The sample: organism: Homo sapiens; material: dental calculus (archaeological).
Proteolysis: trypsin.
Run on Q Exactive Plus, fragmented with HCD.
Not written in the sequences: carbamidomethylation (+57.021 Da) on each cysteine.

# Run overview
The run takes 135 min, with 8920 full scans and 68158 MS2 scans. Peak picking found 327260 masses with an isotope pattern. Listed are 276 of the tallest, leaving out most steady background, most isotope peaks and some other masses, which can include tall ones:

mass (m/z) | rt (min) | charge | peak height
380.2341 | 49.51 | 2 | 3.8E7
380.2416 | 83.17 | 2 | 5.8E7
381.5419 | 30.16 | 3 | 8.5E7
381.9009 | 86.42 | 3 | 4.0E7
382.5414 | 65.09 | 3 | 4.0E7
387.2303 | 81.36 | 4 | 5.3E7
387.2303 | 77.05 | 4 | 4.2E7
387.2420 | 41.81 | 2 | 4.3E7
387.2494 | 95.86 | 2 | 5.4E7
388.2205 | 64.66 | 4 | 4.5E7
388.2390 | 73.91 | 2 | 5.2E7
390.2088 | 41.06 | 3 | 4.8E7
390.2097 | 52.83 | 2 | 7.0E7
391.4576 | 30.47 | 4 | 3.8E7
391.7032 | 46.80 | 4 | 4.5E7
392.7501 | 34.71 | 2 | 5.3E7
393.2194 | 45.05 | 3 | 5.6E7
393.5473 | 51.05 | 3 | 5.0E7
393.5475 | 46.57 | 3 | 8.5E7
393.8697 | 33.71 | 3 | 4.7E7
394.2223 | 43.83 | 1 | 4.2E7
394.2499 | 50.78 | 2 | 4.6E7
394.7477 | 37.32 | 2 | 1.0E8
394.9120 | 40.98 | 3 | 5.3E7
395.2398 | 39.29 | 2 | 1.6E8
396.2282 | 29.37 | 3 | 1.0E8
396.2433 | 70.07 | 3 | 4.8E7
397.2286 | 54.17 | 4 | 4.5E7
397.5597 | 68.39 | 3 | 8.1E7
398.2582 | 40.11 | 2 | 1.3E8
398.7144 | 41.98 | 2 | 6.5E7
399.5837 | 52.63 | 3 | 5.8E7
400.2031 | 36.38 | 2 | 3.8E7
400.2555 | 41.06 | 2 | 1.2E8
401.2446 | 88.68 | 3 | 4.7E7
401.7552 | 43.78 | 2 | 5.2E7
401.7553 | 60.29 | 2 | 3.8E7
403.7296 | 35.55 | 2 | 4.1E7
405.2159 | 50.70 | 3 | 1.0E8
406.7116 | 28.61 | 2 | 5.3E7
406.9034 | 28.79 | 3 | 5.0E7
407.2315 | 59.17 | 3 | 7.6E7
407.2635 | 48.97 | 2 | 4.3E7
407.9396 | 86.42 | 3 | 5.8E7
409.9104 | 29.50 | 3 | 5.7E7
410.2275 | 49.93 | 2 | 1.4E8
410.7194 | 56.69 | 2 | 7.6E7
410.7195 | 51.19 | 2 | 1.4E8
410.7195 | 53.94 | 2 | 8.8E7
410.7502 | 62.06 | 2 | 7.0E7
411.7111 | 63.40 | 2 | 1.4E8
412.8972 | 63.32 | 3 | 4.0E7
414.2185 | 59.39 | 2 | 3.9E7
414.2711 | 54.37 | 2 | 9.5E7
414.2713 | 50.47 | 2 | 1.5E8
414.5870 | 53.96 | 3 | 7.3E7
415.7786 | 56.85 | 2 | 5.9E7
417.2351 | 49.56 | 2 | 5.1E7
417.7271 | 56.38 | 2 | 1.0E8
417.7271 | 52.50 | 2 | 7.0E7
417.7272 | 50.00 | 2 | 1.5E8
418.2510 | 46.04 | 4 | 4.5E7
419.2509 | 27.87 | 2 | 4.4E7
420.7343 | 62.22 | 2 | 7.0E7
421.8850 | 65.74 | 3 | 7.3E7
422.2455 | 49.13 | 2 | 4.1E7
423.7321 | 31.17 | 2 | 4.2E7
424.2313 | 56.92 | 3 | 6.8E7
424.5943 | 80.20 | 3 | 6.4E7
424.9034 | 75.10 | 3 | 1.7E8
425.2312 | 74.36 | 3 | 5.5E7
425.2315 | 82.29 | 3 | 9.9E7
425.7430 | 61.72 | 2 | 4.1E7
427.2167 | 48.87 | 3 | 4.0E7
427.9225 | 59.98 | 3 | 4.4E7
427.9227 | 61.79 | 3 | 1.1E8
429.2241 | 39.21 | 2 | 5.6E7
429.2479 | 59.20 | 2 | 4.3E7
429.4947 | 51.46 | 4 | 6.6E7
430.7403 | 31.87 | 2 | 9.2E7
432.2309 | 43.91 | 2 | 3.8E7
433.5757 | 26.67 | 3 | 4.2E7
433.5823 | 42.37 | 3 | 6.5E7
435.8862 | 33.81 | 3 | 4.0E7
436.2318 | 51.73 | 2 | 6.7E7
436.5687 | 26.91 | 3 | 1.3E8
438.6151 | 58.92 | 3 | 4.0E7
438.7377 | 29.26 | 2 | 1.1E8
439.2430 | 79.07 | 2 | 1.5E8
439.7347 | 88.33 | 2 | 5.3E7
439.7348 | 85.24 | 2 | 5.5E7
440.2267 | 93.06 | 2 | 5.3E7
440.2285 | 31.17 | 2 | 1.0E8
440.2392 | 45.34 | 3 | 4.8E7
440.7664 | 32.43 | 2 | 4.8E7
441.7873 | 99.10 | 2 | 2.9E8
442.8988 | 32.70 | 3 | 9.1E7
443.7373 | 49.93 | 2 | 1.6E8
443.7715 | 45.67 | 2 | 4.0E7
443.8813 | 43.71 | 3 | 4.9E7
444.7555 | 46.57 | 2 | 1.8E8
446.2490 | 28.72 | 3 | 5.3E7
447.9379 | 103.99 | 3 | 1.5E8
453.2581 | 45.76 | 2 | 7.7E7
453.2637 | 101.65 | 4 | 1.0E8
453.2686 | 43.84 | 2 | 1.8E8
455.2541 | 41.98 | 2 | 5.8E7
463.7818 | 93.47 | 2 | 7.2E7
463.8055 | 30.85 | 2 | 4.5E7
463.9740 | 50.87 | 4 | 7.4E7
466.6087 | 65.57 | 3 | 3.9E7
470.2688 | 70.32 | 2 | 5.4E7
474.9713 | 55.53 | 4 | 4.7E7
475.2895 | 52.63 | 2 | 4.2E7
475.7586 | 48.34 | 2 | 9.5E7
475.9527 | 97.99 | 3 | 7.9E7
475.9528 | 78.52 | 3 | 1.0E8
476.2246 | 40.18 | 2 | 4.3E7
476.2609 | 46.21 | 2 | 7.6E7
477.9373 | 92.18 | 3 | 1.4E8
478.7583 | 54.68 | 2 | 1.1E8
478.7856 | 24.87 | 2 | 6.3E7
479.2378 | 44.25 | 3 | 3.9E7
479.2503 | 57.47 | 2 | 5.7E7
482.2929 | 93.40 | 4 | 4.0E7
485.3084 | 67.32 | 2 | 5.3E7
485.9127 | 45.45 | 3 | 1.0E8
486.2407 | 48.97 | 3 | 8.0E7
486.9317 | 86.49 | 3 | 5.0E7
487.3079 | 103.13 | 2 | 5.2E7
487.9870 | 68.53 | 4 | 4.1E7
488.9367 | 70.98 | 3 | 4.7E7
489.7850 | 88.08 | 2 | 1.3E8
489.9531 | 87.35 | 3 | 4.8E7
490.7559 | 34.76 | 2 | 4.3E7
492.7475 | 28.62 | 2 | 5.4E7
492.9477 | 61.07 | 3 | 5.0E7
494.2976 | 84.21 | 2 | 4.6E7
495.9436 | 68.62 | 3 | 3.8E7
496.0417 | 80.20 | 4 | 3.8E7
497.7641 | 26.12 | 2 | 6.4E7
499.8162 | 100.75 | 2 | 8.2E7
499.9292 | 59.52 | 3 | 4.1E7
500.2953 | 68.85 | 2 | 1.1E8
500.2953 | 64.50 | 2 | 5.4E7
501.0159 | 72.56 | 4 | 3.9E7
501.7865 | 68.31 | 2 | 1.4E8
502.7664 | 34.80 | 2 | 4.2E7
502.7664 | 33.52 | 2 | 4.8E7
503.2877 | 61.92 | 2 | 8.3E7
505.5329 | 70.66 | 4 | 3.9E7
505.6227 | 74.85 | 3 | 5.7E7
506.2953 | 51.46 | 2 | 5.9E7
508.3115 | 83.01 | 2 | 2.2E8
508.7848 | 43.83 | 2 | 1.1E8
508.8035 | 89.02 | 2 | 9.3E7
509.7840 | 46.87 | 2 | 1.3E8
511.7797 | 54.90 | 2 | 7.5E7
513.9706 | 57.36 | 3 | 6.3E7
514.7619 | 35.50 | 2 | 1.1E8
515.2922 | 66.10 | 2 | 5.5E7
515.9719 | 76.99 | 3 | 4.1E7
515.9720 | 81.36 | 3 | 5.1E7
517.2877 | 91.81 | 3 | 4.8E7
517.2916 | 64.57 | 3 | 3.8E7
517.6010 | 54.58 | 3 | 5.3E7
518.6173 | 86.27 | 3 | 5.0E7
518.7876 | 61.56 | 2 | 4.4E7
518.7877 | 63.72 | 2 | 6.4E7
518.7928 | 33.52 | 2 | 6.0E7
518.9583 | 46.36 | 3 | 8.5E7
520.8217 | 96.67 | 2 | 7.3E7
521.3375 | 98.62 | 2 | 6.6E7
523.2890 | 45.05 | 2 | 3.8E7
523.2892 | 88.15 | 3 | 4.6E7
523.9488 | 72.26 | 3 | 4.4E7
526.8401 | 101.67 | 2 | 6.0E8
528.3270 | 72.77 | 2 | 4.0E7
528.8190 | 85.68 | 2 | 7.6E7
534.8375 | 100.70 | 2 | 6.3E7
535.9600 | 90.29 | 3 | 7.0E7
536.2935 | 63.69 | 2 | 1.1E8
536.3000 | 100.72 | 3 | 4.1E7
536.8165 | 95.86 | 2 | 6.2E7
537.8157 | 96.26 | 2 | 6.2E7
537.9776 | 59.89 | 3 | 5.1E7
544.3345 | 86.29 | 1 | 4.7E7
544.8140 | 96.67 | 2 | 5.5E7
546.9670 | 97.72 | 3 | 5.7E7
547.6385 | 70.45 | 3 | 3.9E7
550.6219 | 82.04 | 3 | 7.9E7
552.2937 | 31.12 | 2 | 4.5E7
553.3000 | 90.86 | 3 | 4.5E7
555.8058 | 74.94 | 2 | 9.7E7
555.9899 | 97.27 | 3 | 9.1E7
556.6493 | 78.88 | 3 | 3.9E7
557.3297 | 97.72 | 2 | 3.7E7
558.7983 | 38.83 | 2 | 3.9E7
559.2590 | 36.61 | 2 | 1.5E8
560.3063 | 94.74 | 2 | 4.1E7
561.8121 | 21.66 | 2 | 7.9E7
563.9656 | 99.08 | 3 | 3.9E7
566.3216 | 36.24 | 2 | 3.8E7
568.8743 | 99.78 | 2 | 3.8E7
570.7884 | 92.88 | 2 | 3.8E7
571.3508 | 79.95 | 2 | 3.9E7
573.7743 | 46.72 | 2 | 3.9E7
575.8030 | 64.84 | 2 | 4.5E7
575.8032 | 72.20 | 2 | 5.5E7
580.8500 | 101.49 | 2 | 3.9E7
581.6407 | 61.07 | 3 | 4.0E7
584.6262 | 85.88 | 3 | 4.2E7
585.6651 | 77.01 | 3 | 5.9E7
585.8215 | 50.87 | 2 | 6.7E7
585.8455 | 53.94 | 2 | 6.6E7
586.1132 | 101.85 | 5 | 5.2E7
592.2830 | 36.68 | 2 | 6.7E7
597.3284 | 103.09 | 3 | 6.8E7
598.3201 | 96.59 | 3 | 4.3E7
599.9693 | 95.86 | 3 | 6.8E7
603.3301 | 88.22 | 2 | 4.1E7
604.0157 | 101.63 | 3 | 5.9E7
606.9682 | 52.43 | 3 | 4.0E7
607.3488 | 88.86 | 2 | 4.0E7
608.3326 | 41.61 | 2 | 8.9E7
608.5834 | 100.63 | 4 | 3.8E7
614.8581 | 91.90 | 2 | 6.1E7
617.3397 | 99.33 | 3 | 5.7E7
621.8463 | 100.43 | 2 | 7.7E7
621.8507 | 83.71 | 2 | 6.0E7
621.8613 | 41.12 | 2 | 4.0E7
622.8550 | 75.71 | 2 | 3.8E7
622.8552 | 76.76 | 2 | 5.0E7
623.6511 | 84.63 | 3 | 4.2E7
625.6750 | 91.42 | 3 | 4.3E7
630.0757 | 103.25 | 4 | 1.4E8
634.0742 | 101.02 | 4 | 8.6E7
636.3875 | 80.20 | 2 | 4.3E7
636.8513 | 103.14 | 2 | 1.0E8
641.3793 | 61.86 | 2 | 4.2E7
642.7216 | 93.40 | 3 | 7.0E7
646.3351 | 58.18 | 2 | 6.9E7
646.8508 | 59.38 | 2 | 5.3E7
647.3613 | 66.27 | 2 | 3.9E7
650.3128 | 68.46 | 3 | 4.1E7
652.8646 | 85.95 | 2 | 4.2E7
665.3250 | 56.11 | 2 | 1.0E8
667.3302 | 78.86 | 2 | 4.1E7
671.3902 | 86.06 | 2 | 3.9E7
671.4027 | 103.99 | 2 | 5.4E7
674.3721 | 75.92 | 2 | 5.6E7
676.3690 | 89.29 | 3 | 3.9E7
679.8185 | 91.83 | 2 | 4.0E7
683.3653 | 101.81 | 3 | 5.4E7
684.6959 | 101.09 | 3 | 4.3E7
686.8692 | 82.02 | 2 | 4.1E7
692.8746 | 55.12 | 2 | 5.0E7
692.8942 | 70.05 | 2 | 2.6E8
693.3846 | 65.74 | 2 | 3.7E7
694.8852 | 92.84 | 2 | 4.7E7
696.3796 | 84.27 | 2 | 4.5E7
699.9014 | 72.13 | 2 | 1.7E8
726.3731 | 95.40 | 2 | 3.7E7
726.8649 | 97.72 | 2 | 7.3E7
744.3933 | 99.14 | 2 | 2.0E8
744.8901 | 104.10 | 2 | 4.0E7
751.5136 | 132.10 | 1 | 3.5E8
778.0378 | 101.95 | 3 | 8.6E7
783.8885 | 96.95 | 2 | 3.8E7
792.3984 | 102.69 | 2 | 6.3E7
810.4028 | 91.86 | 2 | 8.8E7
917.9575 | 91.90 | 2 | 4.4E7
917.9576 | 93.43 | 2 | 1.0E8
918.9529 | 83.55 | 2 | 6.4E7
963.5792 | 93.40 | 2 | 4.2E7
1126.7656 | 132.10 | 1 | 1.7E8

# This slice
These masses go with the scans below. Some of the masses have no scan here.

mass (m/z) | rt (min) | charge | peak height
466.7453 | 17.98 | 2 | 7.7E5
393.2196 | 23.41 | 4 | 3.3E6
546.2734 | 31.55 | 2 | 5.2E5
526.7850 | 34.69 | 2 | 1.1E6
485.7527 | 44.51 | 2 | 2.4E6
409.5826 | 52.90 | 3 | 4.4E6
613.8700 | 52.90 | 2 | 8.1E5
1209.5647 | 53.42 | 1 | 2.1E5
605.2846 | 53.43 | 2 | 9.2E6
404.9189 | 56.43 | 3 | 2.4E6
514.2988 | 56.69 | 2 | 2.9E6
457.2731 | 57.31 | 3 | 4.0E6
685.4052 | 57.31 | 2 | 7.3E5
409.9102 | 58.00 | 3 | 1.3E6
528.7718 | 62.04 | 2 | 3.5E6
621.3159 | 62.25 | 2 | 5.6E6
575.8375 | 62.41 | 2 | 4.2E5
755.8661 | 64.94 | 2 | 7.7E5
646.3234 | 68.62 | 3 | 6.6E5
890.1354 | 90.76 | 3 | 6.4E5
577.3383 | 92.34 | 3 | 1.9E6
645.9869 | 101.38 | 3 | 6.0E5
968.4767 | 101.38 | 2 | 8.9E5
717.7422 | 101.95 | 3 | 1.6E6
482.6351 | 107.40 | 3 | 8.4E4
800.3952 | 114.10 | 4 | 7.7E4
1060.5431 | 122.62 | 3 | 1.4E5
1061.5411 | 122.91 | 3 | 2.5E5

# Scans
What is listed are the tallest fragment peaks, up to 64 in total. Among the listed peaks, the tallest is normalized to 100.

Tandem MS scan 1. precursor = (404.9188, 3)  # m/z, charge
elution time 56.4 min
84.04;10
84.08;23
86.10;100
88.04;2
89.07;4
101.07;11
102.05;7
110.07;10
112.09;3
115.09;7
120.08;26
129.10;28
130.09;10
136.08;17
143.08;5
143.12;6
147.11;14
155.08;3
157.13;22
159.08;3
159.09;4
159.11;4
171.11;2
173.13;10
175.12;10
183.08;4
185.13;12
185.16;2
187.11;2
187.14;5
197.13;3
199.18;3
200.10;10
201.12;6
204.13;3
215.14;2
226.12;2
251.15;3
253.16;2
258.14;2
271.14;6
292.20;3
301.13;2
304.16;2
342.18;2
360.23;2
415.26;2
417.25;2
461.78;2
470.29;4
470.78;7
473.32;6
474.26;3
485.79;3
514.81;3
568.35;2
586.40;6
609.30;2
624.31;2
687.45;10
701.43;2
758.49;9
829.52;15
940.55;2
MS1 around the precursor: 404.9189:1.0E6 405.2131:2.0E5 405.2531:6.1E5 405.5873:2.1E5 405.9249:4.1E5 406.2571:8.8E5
Top candidate: LAAQAATLLRGK
Confidence in the match: confident
Peaks accounted for: 86.10 is Imm-L/I; 129.10 is y1-H2O; 84.08 is Imm-K-NH3; 157.13 is a2; 829.52 is y8; 147.11 is y1; 185.13 is b2; 101.07 is Imm-Q; 130.09 is y1-NH3; 200.10 is internal AQ; 687.45 is y6; 84.04 is Imm-Q-NH3; 758.49 is y7; 115.09 is internal AA-CO; 470.78 is y9-NH3++; 271.14 is internal AAQ; 473.32 is y4; 586.40 is y5; 143.08 is internal AA; 187.14 is internal TL-CO; 470.29 is y9-H2O++; 204.13 is y2; 197.13 is internal TL-H2O; 112.09 is Imm-R-NH3; 514.81 is y10++; 215.14 is internal TL; 360.23 is y3; 187.11 is y2-NH3; 415.26 is y8++; 940.55 is y9-NH3; 342.18 is internal AAQA

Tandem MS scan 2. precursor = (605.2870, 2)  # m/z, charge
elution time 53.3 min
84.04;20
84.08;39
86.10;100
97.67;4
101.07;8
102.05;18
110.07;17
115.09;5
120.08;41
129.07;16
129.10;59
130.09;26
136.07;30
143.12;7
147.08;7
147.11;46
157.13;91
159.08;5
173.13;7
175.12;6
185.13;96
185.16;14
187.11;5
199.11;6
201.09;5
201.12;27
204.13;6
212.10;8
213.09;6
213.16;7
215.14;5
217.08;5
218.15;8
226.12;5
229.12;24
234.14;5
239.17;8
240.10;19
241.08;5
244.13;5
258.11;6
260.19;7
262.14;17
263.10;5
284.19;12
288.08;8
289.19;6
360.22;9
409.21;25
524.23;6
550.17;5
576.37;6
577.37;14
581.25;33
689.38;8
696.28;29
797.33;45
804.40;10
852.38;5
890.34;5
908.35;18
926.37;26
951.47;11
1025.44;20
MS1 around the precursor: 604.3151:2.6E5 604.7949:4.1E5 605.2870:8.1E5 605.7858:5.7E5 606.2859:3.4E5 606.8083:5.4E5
Top candidate: ALVETDGDFDK
Confidence in the match: confident
Peaks accounted for: 86.10 is Imm-L/I; 185.13 is b2; 157.13 is a2; 129.10 is y1-H2O; 147.11 is y1; 797.33 is y7; 120.08 is Imm-F; 84.08 is Imm-K-NH3; 581.25 is y5; 696.28 is y6; 201.12 is internal VE-CO; 926.37 is y8; 130.09 is y1-NH3; 409.21 is y3; 229.12 is internal VE; 84.04 is Imm-E-H2O; 1025.44 is y9; 908.35 is y8-H2O; 102.05 is Imm-E; 262.14 is y2; 185.16 is internal LV-CO; 284.19 is b3; 288.08 is internal DGD; 213.16 is internal LV; 524.23 is y4; 244.13 is y2-H2O; 263.10 is internal DF; 217.08 is internal TD

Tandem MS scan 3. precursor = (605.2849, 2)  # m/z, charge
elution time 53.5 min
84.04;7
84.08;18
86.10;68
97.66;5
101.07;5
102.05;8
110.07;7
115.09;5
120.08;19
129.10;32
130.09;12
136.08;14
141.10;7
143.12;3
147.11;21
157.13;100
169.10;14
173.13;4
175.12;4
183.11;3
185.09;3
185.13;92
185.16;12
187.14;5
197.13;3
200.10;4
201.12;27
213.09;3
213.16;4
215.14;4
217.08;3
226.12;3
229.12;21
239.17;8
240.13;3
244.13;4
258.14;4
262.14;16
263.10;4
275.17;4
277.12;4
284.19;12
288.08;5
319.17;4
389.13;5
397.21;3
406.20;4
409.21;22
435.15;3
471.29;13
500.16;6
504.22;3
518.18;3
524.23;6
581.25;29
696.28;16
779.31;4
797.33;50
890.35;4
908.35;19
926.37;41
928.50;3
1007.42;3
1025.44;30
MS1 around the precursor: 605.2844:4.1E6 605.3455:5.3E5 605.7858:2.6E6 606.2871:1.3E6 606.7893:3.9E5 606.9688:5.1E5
Same precursor as scan 2 and at about the same time. Recurring here: scan 2's y2, y3, y4, y5, y6, y7, y8 and y9.
Top candidate: ALVETDGDFDK
Confidence in the match: confident
Peaks accounted for: 157.13 is a2; 185.13 is b2; 86.10 is Imm-L/I; 797.33 is y7; 926.37 is y8; 129.10 is y1-H2O; 1025.44 is y9; 581.25 is y5; 201.12 is internal VE-CO; 409.21 is y3; 229.12 is internal VE; 147.11 is y1; 908.35 is y8-H2O; 120.08 is Imm-F; 84.08 is Imm-K-NH3; 696.28 is y6; 262.14 is y2; 185.16 is internal LV-CO; 130.09 is y1-NH3; 284.19 is b3; 102.05 is Imm-E; 84.04 is Imm-E-H2O; 524.23 is y4; 389.13 is internal TDGD; 288.08 is internal DGD; 213.16 is internal LV; 244.13 is y2-H2O; 263.10 is internal DF; 779.31 is y7-H2O; 435.15 is internal DGDF; 1007.42 is y9-H2O; 504.22 is y9-H2O++; 217.08 is internal TD

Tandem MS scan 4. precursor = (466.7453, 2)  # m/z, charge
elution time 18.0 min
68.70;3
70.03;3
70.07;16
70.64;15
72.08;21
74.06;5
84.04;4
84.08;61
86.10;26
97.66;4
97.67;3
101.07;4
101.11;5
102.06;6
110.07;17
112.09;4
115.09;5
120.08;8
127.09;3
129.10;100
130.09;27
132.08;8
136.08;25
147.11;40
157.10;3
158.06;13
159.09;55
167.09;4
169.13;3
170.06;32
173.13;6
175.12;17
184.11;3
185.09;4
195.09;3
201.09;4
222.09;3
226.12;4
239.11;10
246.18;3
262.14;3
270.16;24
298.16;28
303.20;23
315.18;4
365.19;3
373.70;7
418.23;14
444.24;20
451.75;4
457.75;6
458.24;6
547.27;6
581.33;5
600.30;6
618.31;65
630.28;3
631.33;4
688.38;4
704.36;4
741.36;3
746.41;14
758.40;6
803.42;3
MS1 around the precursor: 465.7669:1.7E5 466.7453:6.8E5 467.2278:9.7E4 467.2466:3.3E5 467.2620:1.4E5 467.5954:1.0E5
Top candidate: WKAEN(+0.98)GVK
Confidence in the match: confident
Peaks accounted for: 129.10 is y1-H2O; 618.31 is y6; 84.08 is Imm-K-NH3; 159.09 is Imm-W; 147.11 is y1; 298.16 is b2-NH3; 130.09 is y1-NH3; 303.20 is y3; 72.08 is Imm-V; 418.23 is y4; 746.41 is y7; 373.70 is y7++; 600.30 is y6-H2O; 458.24 is parent-NH3++; 547.27 is y5; 102.06 is Imm-E; 101.11 is Imm-K; 315.18 is b2; 84.04 is Imm-E-H2O; 246.18 is y2; 365.19 is y7-NH3++; 630.28 is b5

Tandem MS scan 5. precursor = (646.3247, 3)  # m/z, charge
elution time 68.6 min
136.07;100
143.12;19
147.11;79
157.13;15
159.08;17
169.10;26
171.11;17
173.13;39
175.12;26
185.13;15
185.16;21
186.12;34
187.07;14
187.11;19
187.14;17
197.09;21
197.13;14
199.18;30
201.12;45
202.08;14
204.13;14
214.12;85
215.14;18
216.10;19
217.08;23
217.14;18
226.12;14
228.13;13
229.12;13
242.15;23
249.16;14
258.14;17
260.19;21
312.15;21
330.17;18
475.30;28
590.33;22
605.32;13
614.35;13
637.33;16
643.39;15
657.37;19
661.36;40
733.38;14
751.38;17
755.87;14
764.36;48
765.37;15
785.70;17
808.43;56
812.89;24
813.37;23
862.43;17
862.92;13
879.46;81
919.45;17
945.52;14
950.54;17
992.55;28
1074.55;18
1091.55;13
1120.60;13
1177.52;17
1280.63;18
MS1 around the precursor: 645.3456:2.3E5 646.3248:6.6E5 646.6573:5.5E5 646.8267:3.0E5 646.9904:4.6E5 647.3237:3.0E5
Top candidate: none found

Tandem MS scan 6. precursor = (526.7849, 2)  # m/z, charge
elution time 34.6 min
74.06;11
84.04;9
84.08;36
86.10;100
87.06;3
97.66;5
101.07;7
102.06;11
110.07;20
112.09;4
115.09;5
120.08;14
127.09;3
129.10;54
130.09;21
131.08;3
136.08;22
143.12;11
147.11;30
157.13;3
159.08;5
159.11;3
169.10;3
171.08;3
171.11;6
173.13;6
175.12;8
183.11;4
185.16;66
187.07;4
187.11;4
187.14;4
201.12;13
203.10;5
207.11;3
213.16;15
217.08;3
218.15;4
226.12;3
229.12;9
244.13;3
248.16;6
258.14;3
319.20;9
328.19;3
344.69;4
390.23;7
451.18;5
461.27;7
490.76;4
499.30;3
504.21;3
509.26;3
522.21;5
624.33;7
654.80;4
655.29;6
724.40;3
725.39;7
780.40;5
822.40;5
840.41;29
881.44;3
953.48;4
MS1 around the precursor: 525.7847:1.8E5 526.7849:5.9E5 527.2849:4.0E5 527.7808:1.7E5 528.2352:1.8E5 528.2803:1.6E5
Top candidate: VIDTYAAATK
Confidence in the match: confident
Peaks accounted for: 86.10 is Imm-L/I; 185.16 is a2; 129.10 is y1-H2O; 84.08 is Imm-K-NH3; 147.11 is y1; 840.41 is y8; 136.08 is Imm-Y; 130.09 is y1-NH3; 213.16 is b2; 201.12 is internal ID-CO; 74.06 is Imm-T; 319.20 is y3; 229.12 is internal ID; 725.39 is y7; 461.27 is y5; 624.33 is y6; 390.23 is y4; 248.16 is y2; 822.40 is y8-H2O; 451.18 is internal DTYA; 953.48 is y9; 226.12 is internal AAT-H2O; 217.08 is internal DT; 328.19 is b3; 244.13 is internal AAT

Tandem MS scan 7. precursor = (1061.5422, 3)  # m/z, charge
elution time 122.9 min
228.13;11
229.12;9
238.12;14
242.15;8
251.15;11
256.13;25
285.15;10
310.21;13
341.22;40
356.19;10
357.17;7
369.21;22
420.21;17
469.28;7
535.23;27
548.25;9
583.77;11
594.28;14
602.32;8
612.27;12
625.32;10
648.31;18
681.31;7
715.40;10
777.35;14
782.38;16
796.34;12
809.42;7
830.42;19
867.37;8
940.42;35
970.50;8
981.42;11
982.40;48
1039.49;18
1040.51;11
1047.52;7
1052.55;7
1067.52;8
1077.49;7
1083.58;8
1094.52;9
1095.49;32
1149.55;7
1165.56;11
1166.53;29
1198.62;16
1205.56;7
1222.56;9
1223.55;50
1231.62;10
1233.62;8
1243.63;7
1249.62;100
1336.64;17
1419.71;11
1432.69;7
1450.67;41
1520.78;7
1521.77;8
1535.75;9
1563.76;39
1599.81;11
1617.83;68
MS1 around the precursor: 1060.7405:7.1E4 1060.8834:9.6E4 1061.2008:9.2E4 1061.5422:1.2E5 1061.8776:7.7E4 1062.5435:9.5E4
Top candidate: HLDN(+0.98)ISDADIAGLNIPTGIPLVYELDSEGK selected as M+2
Confidence in the match: probable
Peaks accounted for: 1249.62 is y11; 1617.83 is y15; 1223.55 is b12; 982.40 is b9; 1450.67 is b14; 341.22 is internal LNI; 1563.76 is b15; 940.42 is y8; 1095.49 is b10; 1166.53 is b11; 535.23 is y5; 256.13 is internal PTG; 369.21 is internal IPTG; 648.31 is y6; 1039.49 is y9; 420.21 is y4; 1336.64 is b13; 782.38 is b15++; 238.12 is internal PTG-H2O; 777.35 is y7; 594.28 is b5; 310.21 is internal PLV; 796.34 is b7; 612.27 is b12++; 228.13 is internal LN; 1599.81 is y15-H2O; 251.15 is b2; 583.77 is b11++; 1419.71 is y13; 285.15 is internal GLN; 625.32 is y11++; 1231.62 is y11-H2O; 356.19 is internal AGLN; 548.25 is b10++; 229.12 is internal LD; 1535.75 is a15; 867.37 is b8; 602.32 is internal PLVYE; 1521.77 is y14 isotope; 242.15 is internal IAG; 1077.49 is b10-H2O; 1520.78 is y14; 357.17 is internal DIAG; 681.31 is b6; 809.42 is y15++

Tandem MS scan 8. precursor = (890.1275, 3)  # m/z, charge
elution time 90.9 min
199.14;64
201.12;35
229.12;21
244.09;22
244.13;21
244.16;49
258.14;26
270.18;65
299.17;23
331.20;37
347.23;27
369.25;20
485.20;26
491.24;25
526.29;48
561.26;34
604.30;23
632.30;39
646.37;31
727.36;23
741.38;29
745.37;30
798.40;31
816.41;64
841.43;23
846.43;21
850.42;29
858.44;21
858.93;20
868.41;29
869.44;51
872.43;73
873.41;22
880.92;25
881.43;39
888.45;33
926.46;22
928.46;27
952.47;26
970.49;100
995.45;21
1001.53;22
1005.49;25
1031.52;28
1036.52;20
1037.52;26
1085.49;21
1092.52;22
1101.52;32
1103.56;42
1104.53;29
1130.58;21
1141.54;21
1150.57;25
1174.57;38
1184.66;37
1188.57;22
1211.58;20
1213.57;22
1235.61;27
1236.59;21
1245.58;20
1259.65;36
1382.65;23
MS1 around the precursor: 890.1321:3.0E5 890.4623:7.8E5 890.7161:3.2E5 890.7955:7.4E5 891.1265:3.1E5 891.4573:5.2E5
Top candidate: RAEEIQAATPNSILASQFTNPANPK
Confidence in the match: probable
Peaks accounted for: 970.49 is b9; 869.44 is b8; 244.16 is y2; 526.29 is y5; 1103.56 is y10; 1174.57 is y11; 888.45 is y8; 798.40 is b7; 741.38 is y7; 952.47 is b9-H2O; 841.43 is y16-NH3++; 727.36 is b6; 244.13 is internal AAT

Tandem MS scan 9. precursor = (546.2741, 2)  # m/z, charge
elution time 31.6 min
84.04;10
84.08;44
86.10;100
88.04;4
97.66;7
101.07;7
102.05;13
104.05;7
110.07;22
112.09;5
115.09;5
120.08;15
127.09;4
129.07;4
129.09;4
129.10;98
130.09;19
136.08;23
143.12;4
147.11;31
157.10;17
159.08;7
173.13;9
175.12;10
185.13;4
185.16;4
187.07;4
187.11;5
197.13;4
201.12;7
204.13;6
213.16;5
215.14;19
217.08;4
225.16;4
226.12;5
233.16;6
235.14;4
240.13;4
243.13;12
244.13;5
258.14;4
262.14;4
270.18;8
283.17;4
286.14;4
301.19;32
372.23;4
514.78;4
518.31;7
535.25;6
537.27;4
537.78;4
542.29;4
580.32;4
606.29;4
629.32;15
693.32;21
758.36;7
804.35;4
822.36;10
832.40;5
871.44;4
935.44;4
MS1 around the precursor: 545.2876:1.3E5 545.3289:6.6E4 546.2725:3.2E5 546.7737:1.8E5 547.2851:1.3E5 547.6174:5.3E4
Top candidate: GVLESASM(+15.99)PGK
Confidence in the match: confident
Peaks accounted for: 86.10 is Imm-L/I; 129.10 is a2; 84.08 is Imm-K-NH3; 301.19 is y3; 147.11 is y1; 693.32 is y7; 130.09 is y1-NH3; 215.14 is internal LE-CO; 157.10 is b2; 629.32 is y7-CH4SO; 102.05 is Imm-E; 243.13 is internal LE; 822.36 is y8; 84.04 is Imm-E-H2O; 270.18 is b3; 104.05 is Imm-M; 758.36 is y8-CH4SO; 159.08 is internal SA; 535.25 is y5; 204.13 is y2; 187.11 is y2-NH3; 213.16 is internal VL; 606.29 is y6; 935.44 is y9; 185.16 is internal VL-CO; 537.27 is parent-H2O++; 542.29 is y6-CH4SO; 217.08 is internal ES; 283.17 is y3-H2O; 804.35 is y8-H2O

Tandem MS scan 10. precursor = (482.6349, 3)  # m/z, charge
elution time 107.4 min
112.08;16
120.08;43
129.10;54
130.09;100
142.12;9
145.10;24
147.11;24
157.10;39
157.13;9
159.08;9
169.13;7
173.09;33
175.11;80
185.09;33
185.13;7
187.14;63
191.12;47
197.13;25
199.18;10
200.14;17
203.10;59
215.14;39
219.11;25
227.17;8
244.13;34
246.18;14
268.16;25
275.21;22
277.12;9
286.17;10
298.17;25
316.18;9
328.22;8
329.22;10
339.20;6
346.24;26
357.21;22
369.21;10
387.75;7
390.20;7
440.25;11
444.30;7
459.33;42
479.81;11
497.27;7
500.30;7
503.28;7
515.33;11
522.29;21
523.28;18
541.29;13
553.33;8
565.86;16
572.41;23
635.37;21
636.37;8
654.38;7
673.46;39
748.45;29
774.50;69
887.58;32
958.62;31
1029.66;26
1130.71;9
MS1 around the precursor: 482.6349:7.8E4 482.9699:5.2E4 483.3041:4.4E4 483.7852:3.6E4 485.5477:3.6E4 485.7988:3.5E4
Top candidate: TTLTAALTTILAKK
Confidence in the match: confident
Peaks accounted for: 130.09 is y1-NH3; 175.11 is a2; 774.50 is y7; 187.14 is internal TL-CO; 203.10 is b2; 129.10 is y1-H2O; 459.33 is y4; 673.46 is y6; 215.14 is internal TL; 244.13 is internal TAA; 185.09 is b2-H2O; 173.09 is internal TA; 887.58 is y8; 958.62 is y9; 346.24 is y3; 1029.66 is y10; 197.13 is internal TL-H2O; 268.16 is internal LTA-H2O; 298.17 is b3-H2O; 145.10 is internal TA-CO; 147.11 is y1; 572.41 is y5; 275.21 is y2; 357.21 is internal LTAA; 200.14 is internal AK; 565.86 is y11++; 541.29 is b6-H2O; 479.81 is y9++; 515.33 is y10++; 199.18 is internal IL-CO; 286.17 is internal LTA; 329.22 is y3-NH3; 1130.71 is y11; 157.13 is internal AL-CO; 316.18 is b3; 328.22 is y6-H2O++; 227.17 is internal IL; 185.13 is internal AL; 387.75 is y7++; 654.38 is b7-H2O; 444.30 is y8++

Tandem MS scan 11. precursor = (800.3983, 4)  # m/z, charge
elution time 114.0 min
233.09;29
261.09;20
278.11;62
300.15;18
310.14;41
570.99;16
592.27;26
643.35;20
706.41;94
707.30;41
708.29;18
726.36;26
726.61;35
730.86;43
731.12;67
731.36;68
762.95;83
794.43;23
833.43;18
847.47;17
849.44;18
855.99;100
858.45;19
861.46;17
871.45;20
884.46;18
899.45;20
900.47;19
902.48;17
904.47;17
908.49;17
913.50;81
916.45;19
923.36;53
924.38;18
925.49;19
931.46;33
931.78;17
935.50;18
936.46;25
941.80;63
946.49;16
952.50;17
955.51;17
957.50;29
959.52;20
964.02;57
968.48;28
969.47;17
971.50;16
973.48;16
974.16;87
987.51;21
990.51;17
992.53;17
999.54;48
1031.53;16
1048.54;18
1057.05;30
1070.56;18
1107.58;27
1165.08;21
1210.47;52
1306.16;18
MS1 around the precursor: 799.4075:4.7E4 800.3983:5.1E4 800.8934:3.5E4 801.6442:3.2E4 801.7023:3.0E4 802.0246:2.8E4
Top candidate: YNPPN(+0.98)GGPADTDATDWIAERANNLLRGGLK selected as M+1
Confidence in the match: likely
Alternative assignments: YNPPNGGPADTDATDWIAERANNLLRGGLK selected as M+2 [unlikely]
Peaks accounted for, assuming the first: 855.99 is y15++; 706.41 is y13++; 974.16 is y28+++; 762.95 is y14++; 913.50 is y16++; 731.36 is y28++++ 2nd isotope; 731.12 is y28++++ isotope; 941.80 is y27+++; 278.11 is b2; 964.02 is y17++; 999.54 is y18++; 730.86 is y28++++; 310.14 is internal PPN(+0.98); 1057.05 is y19++; 1107.58 is y20++; 1165.08 is y21++; 261.09 is b2-NH3; 1048.54 is y19-NH3++; 1306.16 is y25++; 847.47 is y15-NH3++; 955.51 is y17-NH3++; 570.99 is y15+++

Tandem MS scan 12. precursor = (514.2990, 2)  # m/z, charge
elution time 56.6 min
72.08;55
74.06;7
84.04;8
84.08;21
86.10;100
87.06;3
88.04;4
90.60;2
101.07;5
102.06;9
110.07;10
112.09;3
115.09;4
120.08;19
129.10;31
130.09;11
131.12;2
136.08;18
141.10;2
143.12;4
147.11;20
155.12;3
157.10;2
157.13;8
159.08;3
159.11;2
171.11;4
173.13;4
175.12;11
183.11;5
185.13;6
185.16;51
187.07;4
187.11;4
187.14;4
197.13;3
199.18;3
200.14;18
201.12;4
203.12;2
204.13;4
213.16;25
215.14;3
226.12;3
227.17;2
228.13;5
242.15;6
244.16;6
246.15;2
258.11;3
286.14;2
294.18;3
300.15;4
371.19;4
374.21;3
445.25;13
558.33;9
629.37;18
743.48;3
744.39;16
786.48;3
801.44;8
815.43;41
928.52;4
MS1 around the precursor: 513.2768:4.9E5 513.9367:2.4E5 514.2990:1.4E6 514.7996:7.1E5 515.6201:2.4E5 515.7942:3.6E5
Top candidate: VLADALAQAR
Confidence in the match: confident
Peaks accounted for: 86.10 is Imm-L/I; 72.08 is Imm-V; 185.16 is a2; 815.43 is y8; 213.16 is b2; 629.37 is y6; 744.39 is y7; 445.25 is y4; 175.12 is y1; 558.33 is y5; 157.13 is internal LA-CO; 84.04 is Imm-Q-NH3; 185.13 is internal LA; 101.07 is Imm-Q; 88.04 is Imm-D; 928.52 is y9; 300.15 is internal LAD; 371.19 is internal LADA; 187.07 is internal AD; 159.08 is internal AD-CO; 258.11 is internal ADA; 112.09 is Imm-R-NH3; 374.21 is y3; 246.15 is y2

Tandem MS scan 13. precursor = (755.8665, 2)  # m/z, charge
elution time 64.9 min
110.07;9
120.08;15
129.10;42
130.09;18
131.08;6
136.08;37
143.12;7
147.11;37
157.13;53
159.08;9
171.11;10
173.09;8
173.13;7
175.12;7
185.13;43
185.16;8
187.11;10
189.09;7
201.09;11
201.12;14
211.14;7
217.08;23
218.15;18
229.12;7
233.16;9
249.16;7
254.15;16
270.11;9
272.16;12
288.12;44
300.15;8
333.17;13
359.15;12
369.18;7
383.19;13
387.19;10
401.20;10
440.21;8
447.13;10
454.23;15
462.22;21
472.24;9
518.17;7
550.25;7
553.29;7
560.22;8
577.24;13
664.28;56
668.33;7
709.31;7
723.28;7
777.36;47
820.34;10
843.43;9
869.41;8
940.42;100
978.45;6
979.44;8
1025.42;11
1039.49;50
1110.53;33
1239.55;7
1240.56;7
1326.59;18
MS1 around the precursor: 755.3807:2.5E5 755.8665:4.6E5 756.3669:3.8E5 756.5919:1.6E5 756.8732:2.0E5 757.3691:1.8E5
Top candidate: ALSQ(+0.98)AVYISDEDAK
Confidence in the match: confident
Peaks accounted for: 940.42 is y8; 664.28 is y6; 157.13 is a2; 1039.49 is y9; 777.36 is y7; 288.12 is internal SQ(+0.98)A; 185.13 is b2; 129.10 is y1-H2O; 136.08 is Imm-Y; 147.11 is y1; 1110.53 is y10; 217.08 is internal SQ(+0.98); 462.22 is y4; 218.15 is y2; 130.09 is y1-NH3; 1326.59 is y12; 254.15 is b3-H2O; 454.23 is b5-H2O; 201.12 is y2-NH3; 333.17 is y3; 577.24 is y5; 383.19 is b4-H2O; 272.16 is b3; 201.09 is internal Q(+0.98)A; 171.11 is internal AV; 401.20 is b4; 387.19 is internal SQ(+0.98)AV; 447.13 is internal SDED; 472.24 is b5; 270.11 is internal SQ(+0.98)A-H2O; 300.15 is internal Q(+0.98)AV; 560.22 is y5-NH3; 173.09 is internal Q(+0.98)A-CO; 553.29 is b6-H2O; 143.12 is internal AV-CO; 1240.56 is y11 isotope; 189.09 is internal SQ(+0.98)-CO; 1239.55 is y11

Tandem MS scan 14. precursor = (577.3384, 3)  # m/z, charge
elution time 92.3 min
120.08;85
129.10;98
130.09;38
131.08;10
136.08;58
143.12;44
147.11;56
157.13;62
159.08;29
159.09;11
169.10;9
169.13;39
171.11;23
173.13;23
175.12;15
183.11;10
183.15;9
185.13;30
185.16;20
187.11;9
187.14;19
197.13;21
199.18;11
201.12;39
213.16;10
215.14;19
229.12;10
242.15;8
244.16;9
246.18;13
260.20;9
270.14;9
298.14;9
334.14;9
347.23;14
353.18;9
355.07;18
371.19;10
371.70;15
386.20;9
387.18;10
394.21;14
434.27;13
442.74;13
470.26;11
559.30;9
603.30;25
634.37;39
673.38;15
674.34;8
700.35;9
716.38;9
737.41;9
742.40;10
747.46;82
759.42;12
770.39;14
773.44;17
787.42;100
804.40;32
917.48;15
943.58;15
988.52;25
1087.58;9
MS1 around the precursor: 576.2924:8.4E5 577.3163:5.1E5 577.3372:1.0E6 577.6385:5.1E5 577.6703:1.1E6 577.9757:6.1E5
Top candidate: AIGRQFNPVISLSTVK
Confidence in the match: confident
Peaks accounted for: 787.42 is b7; 129.10 is y1-H2O; 120.08 is Imm-F; 747.46 is y7; 157.13 is a2; 147.11 is y1; 143.12 is internal IG-CO; 634.37 is y6; 169.13 is internal PV-CO; 201.12 is internal IS; 130.09 is y1-NH3; 185.13 is b2; 171.11 is internal IG; 173.13 is internal IS-CO; 197.13 is internal PV; 185.16 is internal VI-CO; 773.44 is y14++; 673.38 is b6; 943.58 is y9; 770.39 is b7-NH3; 347.23 is y3; 394.21 is b7++; 442.74 is b8++; 434.27 is y4; 246.18 is y2; 759.42 is a7; 213.16 is internal VI; 183.11 is internal IS-H2O; 242.15 is b3

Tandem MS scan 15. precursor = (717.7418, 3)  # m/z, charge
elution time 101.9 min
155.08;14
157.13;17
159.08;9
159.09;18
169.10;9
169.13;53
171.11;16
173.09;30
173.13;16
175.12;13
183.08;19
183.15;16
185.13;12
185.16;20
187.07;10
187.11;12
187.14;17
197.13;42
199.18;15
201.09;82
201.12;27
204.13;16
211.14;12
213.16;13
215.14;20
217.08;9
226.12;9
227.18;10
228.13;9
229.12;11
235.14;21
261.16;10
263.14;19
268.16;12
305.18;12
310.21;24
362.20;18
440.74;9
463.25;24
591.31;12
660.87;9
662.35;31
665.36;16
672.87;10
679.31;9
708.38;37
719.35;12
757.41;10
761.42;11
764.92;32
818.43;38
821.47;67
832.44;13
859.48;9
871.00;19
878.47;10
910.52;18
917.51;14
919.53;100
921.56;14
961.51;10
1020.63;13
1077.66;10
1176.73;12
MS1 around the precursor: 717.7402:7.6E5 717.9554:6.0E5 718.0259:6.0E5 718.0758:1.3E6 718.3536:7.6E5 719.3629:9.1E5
Top candidate: EAIPVLLAGRDVVGVAQTGTGK
Confidence in the match: confident
Peaks accounted for: 919.53 is y19++; 201.09 is b2; 821.47 is y17++; 169.13 is internal PV-CO; 197.13 is internal PV; 818.43 is y9; 708.38 is y15++; 764.92 is y16++; 662.35 is y7; 173.09 is a2; 310.21 is internal IPV; 463.25 is y5; 185.16 is internal VL-CO; 183.08 is b2-H2O; 871.00 is y18++; 362.20 is y4; 910.52 is y19-H2O++; 157.13 is internal AI-CO; 171.11 is internal VA; 204.13 is y2; 183.15 is internal IP-CO; 199.18 is internal LL-CO; 917.51 is y10; 1020.63 is b10; 213.16 is internal VL; 305.18 is y3; 187.11 is y2-NH3; 211.14 is internal IP; 185.13 is internal AI; 591.31 is y6; 761.42 is y8; 227.18 is internal LL; 672.87 is y14++; 228.13 is internal GVA; 159.08 is internal TG

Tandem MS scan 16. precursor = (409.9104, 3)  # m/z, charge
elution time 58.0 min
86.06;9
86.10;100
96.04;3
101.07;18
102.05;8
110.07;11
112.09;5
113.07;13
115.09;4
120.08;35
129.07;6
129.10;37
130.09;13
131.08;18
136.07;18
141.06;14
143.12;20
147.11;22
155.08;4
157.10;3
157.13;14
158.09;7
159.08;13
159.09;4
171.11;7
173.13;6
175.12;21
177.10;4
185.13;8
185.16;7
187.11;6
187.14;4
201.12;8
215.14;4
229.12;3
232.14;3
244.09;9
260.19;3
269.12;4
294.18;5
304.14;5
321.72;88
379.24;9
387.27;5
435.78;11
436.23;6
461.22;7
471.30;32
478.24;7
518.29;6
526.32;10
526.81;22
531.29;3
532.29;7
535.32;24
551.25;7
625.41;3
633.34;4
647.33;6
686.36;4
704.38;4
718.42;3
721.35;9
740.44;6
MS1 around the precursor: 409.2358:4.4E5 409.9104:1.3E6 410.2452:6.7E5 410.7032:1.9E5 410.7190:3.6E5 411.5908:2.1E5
Top candidate: GTQALN(+0.98)VRVIR
Confidence in the match: confident
Peaks accounted for: 86.10 is Imm-L/I; 321.72 is y5++; 471.30 is y8++; 535.32 is y9++; 526.81 is y9-NH3++; 175.12 is y1; 101.07 is Imm-Q; 131.08 is a2; 141.06 is b2-H2O; 157.13 is internal AL-CO; 159.08 is b2; 435.78 is y7++; 379.24 is y6++; 201.12 is internal LN(+0.98)-CO; 185.13 is internal AL; 158.09 is y1-NH3; 740.44 is y6-NH3; 112.09 is Imm-R-NH3; 387.27 is y3; 269.12 is b3-H2O; 229.12 is internal LN(+0.98); 625.41 is y5-NH3

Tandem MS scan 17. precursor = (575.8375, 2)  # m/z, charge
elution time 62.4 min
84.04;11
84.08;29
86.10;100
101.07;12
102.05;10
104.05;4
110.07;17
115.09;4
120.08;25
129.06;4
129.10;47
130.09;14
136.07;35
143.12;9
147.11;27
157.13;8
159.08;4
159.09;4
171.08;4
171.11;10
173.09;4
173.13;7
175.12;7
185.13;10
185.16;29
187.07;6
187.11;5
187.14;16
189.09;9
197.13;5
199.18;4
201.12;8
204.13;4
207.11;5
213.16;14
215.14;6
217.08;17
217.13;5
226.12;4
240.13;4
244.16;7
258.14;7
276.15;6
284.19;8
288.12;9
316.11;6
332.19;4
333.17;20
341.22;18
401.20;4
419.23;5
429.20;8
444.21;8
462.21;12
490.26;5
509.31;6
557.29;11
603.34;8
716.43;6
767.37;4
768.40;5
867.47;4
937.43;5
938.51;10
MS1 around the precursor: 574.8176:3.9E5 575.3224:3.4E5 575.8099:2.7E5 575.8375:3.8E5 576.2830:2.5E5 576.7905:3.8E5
Top candidate: LVAVMQPAPPK
Confidence in the match: probable
Peaks accounted for: 86.10 is Imm-L/I; 129.10 is y1-H2O; 185.16 is a2; 84.08 is Imm-K-NH3; 147.11 is y1; 341.22 is y3; 130.09 is y1-NH3; 213.16 is b2; 101.07 is Imm-Q; 84.04 is Imm-Q-NH3; 938.51 is y9; 284.19 is b3; 244.16 is y2; 509.31 is y5; 768.40 is y7; 104.05 is Imm-M; 867.47 is y8

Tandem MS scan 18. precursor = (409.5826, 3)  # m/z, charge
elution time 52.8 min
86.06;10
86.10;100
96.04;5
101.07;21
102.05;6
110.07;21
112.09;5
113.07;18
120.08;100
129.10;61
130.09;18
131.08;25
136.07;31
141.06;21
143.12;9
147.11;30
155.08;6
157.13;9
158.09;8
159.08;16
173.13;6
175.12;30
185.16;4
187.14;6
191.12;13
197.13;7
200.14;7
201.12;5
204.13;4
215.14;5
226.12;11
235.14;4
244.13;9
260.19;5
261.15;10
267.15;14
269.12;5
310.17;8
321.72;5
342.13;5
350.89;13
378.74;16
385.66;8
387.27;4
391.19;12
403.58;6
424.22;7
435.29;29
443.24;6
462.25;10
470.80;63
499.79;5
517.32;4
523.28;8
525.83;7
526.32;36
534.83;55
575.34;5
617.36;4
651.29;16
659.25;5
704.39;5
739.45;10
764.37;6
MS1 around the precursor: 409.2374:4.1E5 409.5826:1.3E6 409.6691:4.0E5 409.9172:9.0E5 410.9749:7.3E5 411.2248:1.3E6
Compared with scan 16, the neutral mass is about 0.98 Da lighter. Shared peaks include scan 16's b2, y1, y3 and y5++. Moved by the same mass, divided by the ion's charge: scan 16's y6++ to 378.74, y7++ to 435.29, y8++ to 470.80, y9++ to 534.83.
Top candidate: GTQALNVRVIR
Confidence in the match: confident
Peaks accounted for: 86.10 is Imm-L/I; 470.80 is y8++; 534.83 is y9++; 526.32 is y9-NH3++; 175.12 is y1; 435.29 is y7++; 131.08 is a2; 101.07 is Imm-Q; 141.06 is b2-H2O; 159.08 is b2; 378.74 is y6++; 739.45 is y6-NH3; 158.09 is y1-NH3; 403.58 is parent-H2O+++; 321.72 is y5++; 112.09 is Imm-R-NH3; 269.12 is b3-H2O; 387.27 is y3

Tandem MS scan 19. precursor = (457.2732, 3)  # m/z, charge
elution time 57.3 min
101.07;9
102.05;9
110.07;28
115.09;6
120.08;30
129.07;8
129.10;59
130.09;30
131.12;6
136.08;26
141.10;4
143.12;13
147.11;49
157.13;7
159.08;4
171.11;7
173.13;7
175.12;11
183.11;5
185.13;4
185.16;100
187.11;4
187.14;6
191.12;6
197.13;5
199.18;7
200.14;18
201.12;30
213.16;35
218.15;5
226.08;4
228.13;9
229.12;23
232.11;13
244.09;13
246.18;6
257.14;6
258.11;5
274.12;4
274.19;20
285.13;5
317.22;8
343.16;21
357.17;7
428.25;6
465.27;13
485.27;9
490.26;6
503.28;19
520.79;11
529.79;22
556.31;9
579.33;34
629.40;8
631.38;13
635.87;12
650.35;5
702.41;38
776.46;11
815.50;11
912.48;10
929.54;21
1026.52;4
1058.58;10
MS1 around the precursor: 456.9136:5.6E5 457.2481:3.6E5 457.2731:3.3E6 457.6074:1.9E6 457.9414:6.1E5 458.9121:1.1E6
Top candidate: VLVENIAKGEAVK
Confidence in the match: confident
Peaks accounted for: 185.16 is a2; 129.10 is y1-H2O; 147.11 is y1; 702.41 is y7; 213.16 is b2; 579.33 is y11++; 130.09 is y1-NH3; 201.12 is internal VE-CO; 229.12 is internal VE; 529.79 is y10++; 929.54 is y9; 343.16 is internal VEN; 503.28 is y5; 200.14 is internal AK; 465.27 is y9++; 631.38 is y6; 143.12 is internal AV-CO; 244.09 is internal EN; 635.87 is y12++; 520.79 is y10-H2O++; 815.50 is y8; 1058.58 is y10; 485.27 is y5-H2O; 102.05 is Imm-E; 228.13 is internal NI; 317.22 is y3; 357.17 is internal ENI; 157.13 is internal IA-CO; 171.11 is internal AV; 246.18 is y2; 428.25 is y4-H2O; 258.11 is internal GEA; 185.13 is internal IA; 226.08 is internal EN-H2O

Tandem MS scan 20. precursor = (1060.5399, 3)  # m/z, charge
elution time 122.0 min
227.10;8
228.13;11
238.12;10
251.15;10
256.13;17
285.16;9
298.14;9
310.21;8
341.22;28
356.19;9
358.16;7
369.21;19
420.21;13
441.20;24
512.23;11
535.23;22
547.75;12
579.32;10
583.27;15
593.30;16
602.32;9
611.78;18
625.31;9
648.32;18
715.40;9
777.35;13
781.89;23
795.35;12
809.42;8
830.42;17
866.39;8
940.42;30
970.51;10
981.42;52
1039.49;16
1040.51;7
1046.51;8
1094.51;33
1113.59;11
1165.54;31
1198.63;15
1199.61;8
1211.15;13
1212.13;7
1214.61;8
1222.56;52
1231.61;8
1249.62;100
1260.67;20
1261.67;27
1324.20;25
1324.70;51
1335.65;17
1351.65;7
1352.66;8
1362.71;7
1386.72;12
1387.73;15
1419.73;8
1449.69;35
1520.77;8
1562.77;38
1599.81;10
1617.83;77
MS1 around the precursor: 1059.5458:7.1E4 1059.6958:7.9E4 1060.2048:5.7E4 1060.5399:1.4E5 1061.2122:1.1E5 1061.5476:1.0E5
Top candidate: HLDNISDADIAGLNIPTGIPLVYELDSEGK
Confidence in the match: confident
Peaks accounted for: 1249.62 is y11; 1617.83 is y15; 981.42 is b9; 1222.56 is b12; 1562.77 is b15; 1449.69 is b14; 1094.51 is b10; 1165.54 is b11; 940.42 is y8; 341.22 is internal LNI; 781.89 is b15++; 535.23 is y5; 369.21 is internal IPTG; 611.78 is b12++; 648.32 is y6; 256.13 is internal PTG; 1335.65 is b13; 830.42 is b16++; 593.30 is b5; 1039.49 is y9; 583.27 is b11++; 420.21 is y4; 777.35 is y7; 547.75 is b10++; 795.35 is b7; 228.13 is internal NI; 970.51 is y18-H2O++; 1599.81 is y15-H2O; 238.12 is internal PTG-H2O; 251.15 is b2; 602.32 is internal PLVYE; 625.31 is y11++; 285.16 is internal GLN; 715.40 is internal PLVYEL; 356.19 is internal AGLN; 310.21 is internal PLV; 866.39 is b8; 1231.61 is y11-H2O; 1419.73 is y13; 809.42 is y15++; 1520.77 is y14; 1362.71 is y12; 358.16 is internal ELD

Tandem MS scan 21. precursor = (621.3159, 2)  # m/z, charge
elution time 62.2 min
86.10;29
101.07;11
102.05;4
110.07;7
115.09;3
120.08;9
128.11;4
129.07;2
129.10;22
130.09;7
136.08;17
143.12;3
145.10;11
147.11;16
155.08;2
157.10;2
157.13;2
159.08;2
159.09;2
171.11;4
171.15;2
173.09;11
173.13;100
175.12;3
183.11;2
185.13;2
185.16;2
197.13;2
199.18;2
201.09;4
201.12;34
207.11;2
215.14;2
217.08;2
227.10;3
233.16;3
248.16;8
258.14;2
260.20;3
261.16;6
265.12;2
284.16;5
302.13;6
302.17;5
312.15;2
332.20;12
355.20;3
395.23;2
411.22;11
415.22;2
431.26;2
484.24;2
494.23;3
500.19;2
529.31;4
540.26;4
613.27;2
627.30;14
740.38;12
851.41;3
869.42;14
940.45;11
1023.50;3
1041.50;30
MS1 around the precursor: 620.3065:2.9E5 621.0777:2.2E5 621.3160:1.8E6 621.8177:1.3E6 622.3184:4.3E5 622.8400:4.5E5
Top candidate: TVTAELSEYTK
Confidence in the match: confident
Peaks accounted for: 173.13 is a2; 201.12 is b2; 1041.50 is y9; 86.10 is Imm-L/I; 129.10 is y1-H2O; 136.08 is Imm-Y; 147.11 is y1; 869.42 is y7; 627.30 is y5; 740.38 is y6; 173.09 is internal TA; 411.22 is y3; 145.10 is internal TA-CO; 940.45 is y8; 248.16 is y2; 130.09 is y1-NH3; 302.13 is internal TAE; 284.16 is b3-H2O; 302.17 is b3; 102.05 is Imm-E; 540.26 is y4; 201.09 is internal AE; 851.41 is y7-H2O; 355.20 is b4-H2O; 1023.50 is y9-H2O; 217.08 is internal SE; 415.22 is internal TAEL; 155.08 is internal TA-H2O; 484.24 is b5-H2O; 265.12 is internal YT; 183.11 is b2-H2O

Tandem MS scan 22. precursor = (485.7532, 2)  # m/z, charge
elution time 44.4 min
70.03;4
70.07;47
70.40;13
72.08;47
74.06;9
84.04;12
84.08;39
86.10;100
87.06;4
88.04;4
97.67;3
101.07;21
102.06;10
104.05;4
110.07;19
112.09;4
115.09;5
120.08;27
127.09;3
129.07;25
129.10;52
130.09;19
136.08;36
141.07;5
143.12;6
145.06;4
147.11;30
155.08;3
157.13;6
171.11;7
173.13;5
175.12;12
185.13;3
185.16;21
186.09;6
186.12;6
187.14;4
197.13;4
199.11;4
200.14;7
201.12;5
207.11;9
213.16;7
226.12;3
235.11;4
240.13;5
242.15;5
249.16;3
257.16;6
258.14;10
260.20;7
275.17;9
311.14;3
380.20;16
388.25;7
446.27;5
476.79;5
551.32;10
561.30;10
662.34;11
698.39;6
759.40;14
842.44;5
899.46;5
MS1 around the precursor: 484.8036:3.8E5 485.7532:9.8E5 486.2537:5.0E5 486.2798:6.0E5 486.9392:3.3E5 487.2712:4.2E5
Top candidate: AGGSFYLQK
Confidence in the match: confident
Peaks accounted for: 86.10 is Imm-L/I; 129.10 is y1-H2O; 84.08 is Imm-K-NH3; 136.08 is Imm-Y; 147.11 is y1; 120.08 is Imm-F; 129.07 is b2; 101.07 is a2; 130.09 is y1-NH3; 84.04 is Imm-Q-NH3; 258.14 is y2-NH3; 551.32 is y4; 275.17 is y2; 388.25 is y3; 186.09 is b3; 698.39 is y5; 257.16 is y2-H2O; 842.44 is y7; 899.46 is y8

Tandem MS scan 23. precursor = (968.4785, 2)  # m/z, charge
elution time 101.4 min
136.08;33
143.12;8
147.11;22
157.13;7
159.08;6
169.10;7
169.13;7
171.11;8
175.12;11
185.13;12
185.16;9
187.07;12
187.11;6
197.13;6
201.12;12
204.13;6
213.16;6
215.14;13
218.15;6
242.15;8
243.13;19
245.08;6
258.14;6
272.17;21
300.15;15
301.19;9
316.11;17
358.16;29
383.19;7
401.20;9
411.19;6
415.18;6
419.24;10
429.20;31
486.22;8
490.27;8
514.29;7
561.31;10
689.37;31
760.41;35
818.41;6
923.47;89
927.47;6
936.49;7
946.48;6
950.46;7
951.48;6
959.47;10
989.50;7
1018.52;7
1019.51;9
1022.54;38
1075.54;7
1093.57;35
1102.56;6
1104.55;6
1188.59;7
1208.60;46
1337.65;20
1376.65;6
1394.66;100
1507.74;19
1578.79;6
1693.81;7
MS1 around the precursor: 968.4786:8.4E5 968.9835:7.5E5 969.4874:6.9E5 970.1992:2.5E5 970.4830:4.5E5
Top candidate: IEDALGEDAVYAGAAAFPR
Confidence in the match: confident
Peaks accounted for: 1394.66 is y14; 923.47 is y9; 1208.60 is y12; 1022.54 is y10; 1093.57 is y11; 760.41 is y8; 136.08 is Imm-Y; 689.37 is y7; 429.20 is b4; 358.16 is b3; 272.17 is y2; 1337.65 is y13; 1507.74 is y15; 243.13 is b2; 316.11 is internal EDA; 300.15 is internal DAL; 215.14 is a2; 187.07 is internal DA; 185.13 is internal AL; 175.12 is y1; 561.31 is y5; 959.47 is parent-H2O++; 419.24 is y3; 401.20 is a4; 490.27 is y4; 242.15 is internal ALG; 143.12 is internal LG-CO; 171.11 is internal LG; 1693.81 is y17; 157.13 is internal AL-CO; 411.19 is b4-H2O; 1376.65 is y14-H2O; 1578.79 is y16; 159.08 is internal DA-CO; 245.08 is internal ED; 415.18 is internal LGED

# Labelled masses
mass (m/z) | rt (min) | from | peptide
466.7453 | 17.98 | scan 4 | WKAEN(+0.98)GVK
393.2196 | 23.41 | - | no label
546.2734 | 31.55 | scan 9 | GVLESASM(+15.99)PGK
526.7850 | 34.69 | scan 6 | VIDTYAAATK
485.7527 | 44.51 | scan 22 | AGGSFYLQK
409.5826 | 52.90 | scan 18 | GTQALNVRVIR
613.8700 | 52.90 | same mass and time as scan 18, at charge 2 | GTQALNVRVIR
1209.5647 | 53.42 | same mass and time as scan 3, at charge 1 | ALVETDGDFDK
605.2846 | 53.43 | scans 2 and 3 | ALVETDGDFDK
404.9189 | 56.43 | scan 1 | LAAQAATLLRGK
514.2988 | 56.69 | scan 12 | VLADALAQAR
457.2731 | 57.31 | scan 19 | VLVENIAKGEAVK
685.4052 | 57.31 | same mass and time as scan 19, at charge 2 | VLVENIAKGEAVK
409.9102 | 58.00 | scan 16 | GTQALN(+0.98)VRVIR
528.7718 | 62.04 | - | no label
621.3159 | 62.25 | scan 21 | TVTAELSEYTK
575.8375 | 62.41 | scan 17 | LVAVMQPAPPK
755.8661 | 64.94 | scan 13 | ALSQ(+0.98)AVYISDEDAK
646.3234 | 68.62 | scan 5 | no label
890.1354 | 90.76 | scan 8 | RAEEIQAATPNSILASQFTNPANPK
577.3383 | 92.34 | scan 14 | AIGRQFNPVISLSTVK
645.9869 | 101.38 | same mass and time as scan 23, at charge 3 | IEDALGEDAVYAGAAAFPR
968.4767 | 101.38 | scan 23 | IEDALGEDAVYAGAAAFPR
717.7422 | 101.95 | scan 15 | EAIPVLLAGRDVVGVAQTGTGK
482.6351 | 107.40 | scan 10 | TTLTAALTTILAKK
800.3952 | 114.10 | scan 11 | YNPPN(+0.98)GGPADTDATDWIAERANNLLRGGLK selected as M+1 (uncertain)
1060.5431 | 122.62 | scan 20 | HLDNISDADIAGLNIPTGIPLVYELDSEGK
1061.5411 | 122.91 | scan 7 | HLDN(+0.98)ISDADIAGLNIPTGIPLVYELDSEGK selected as M+2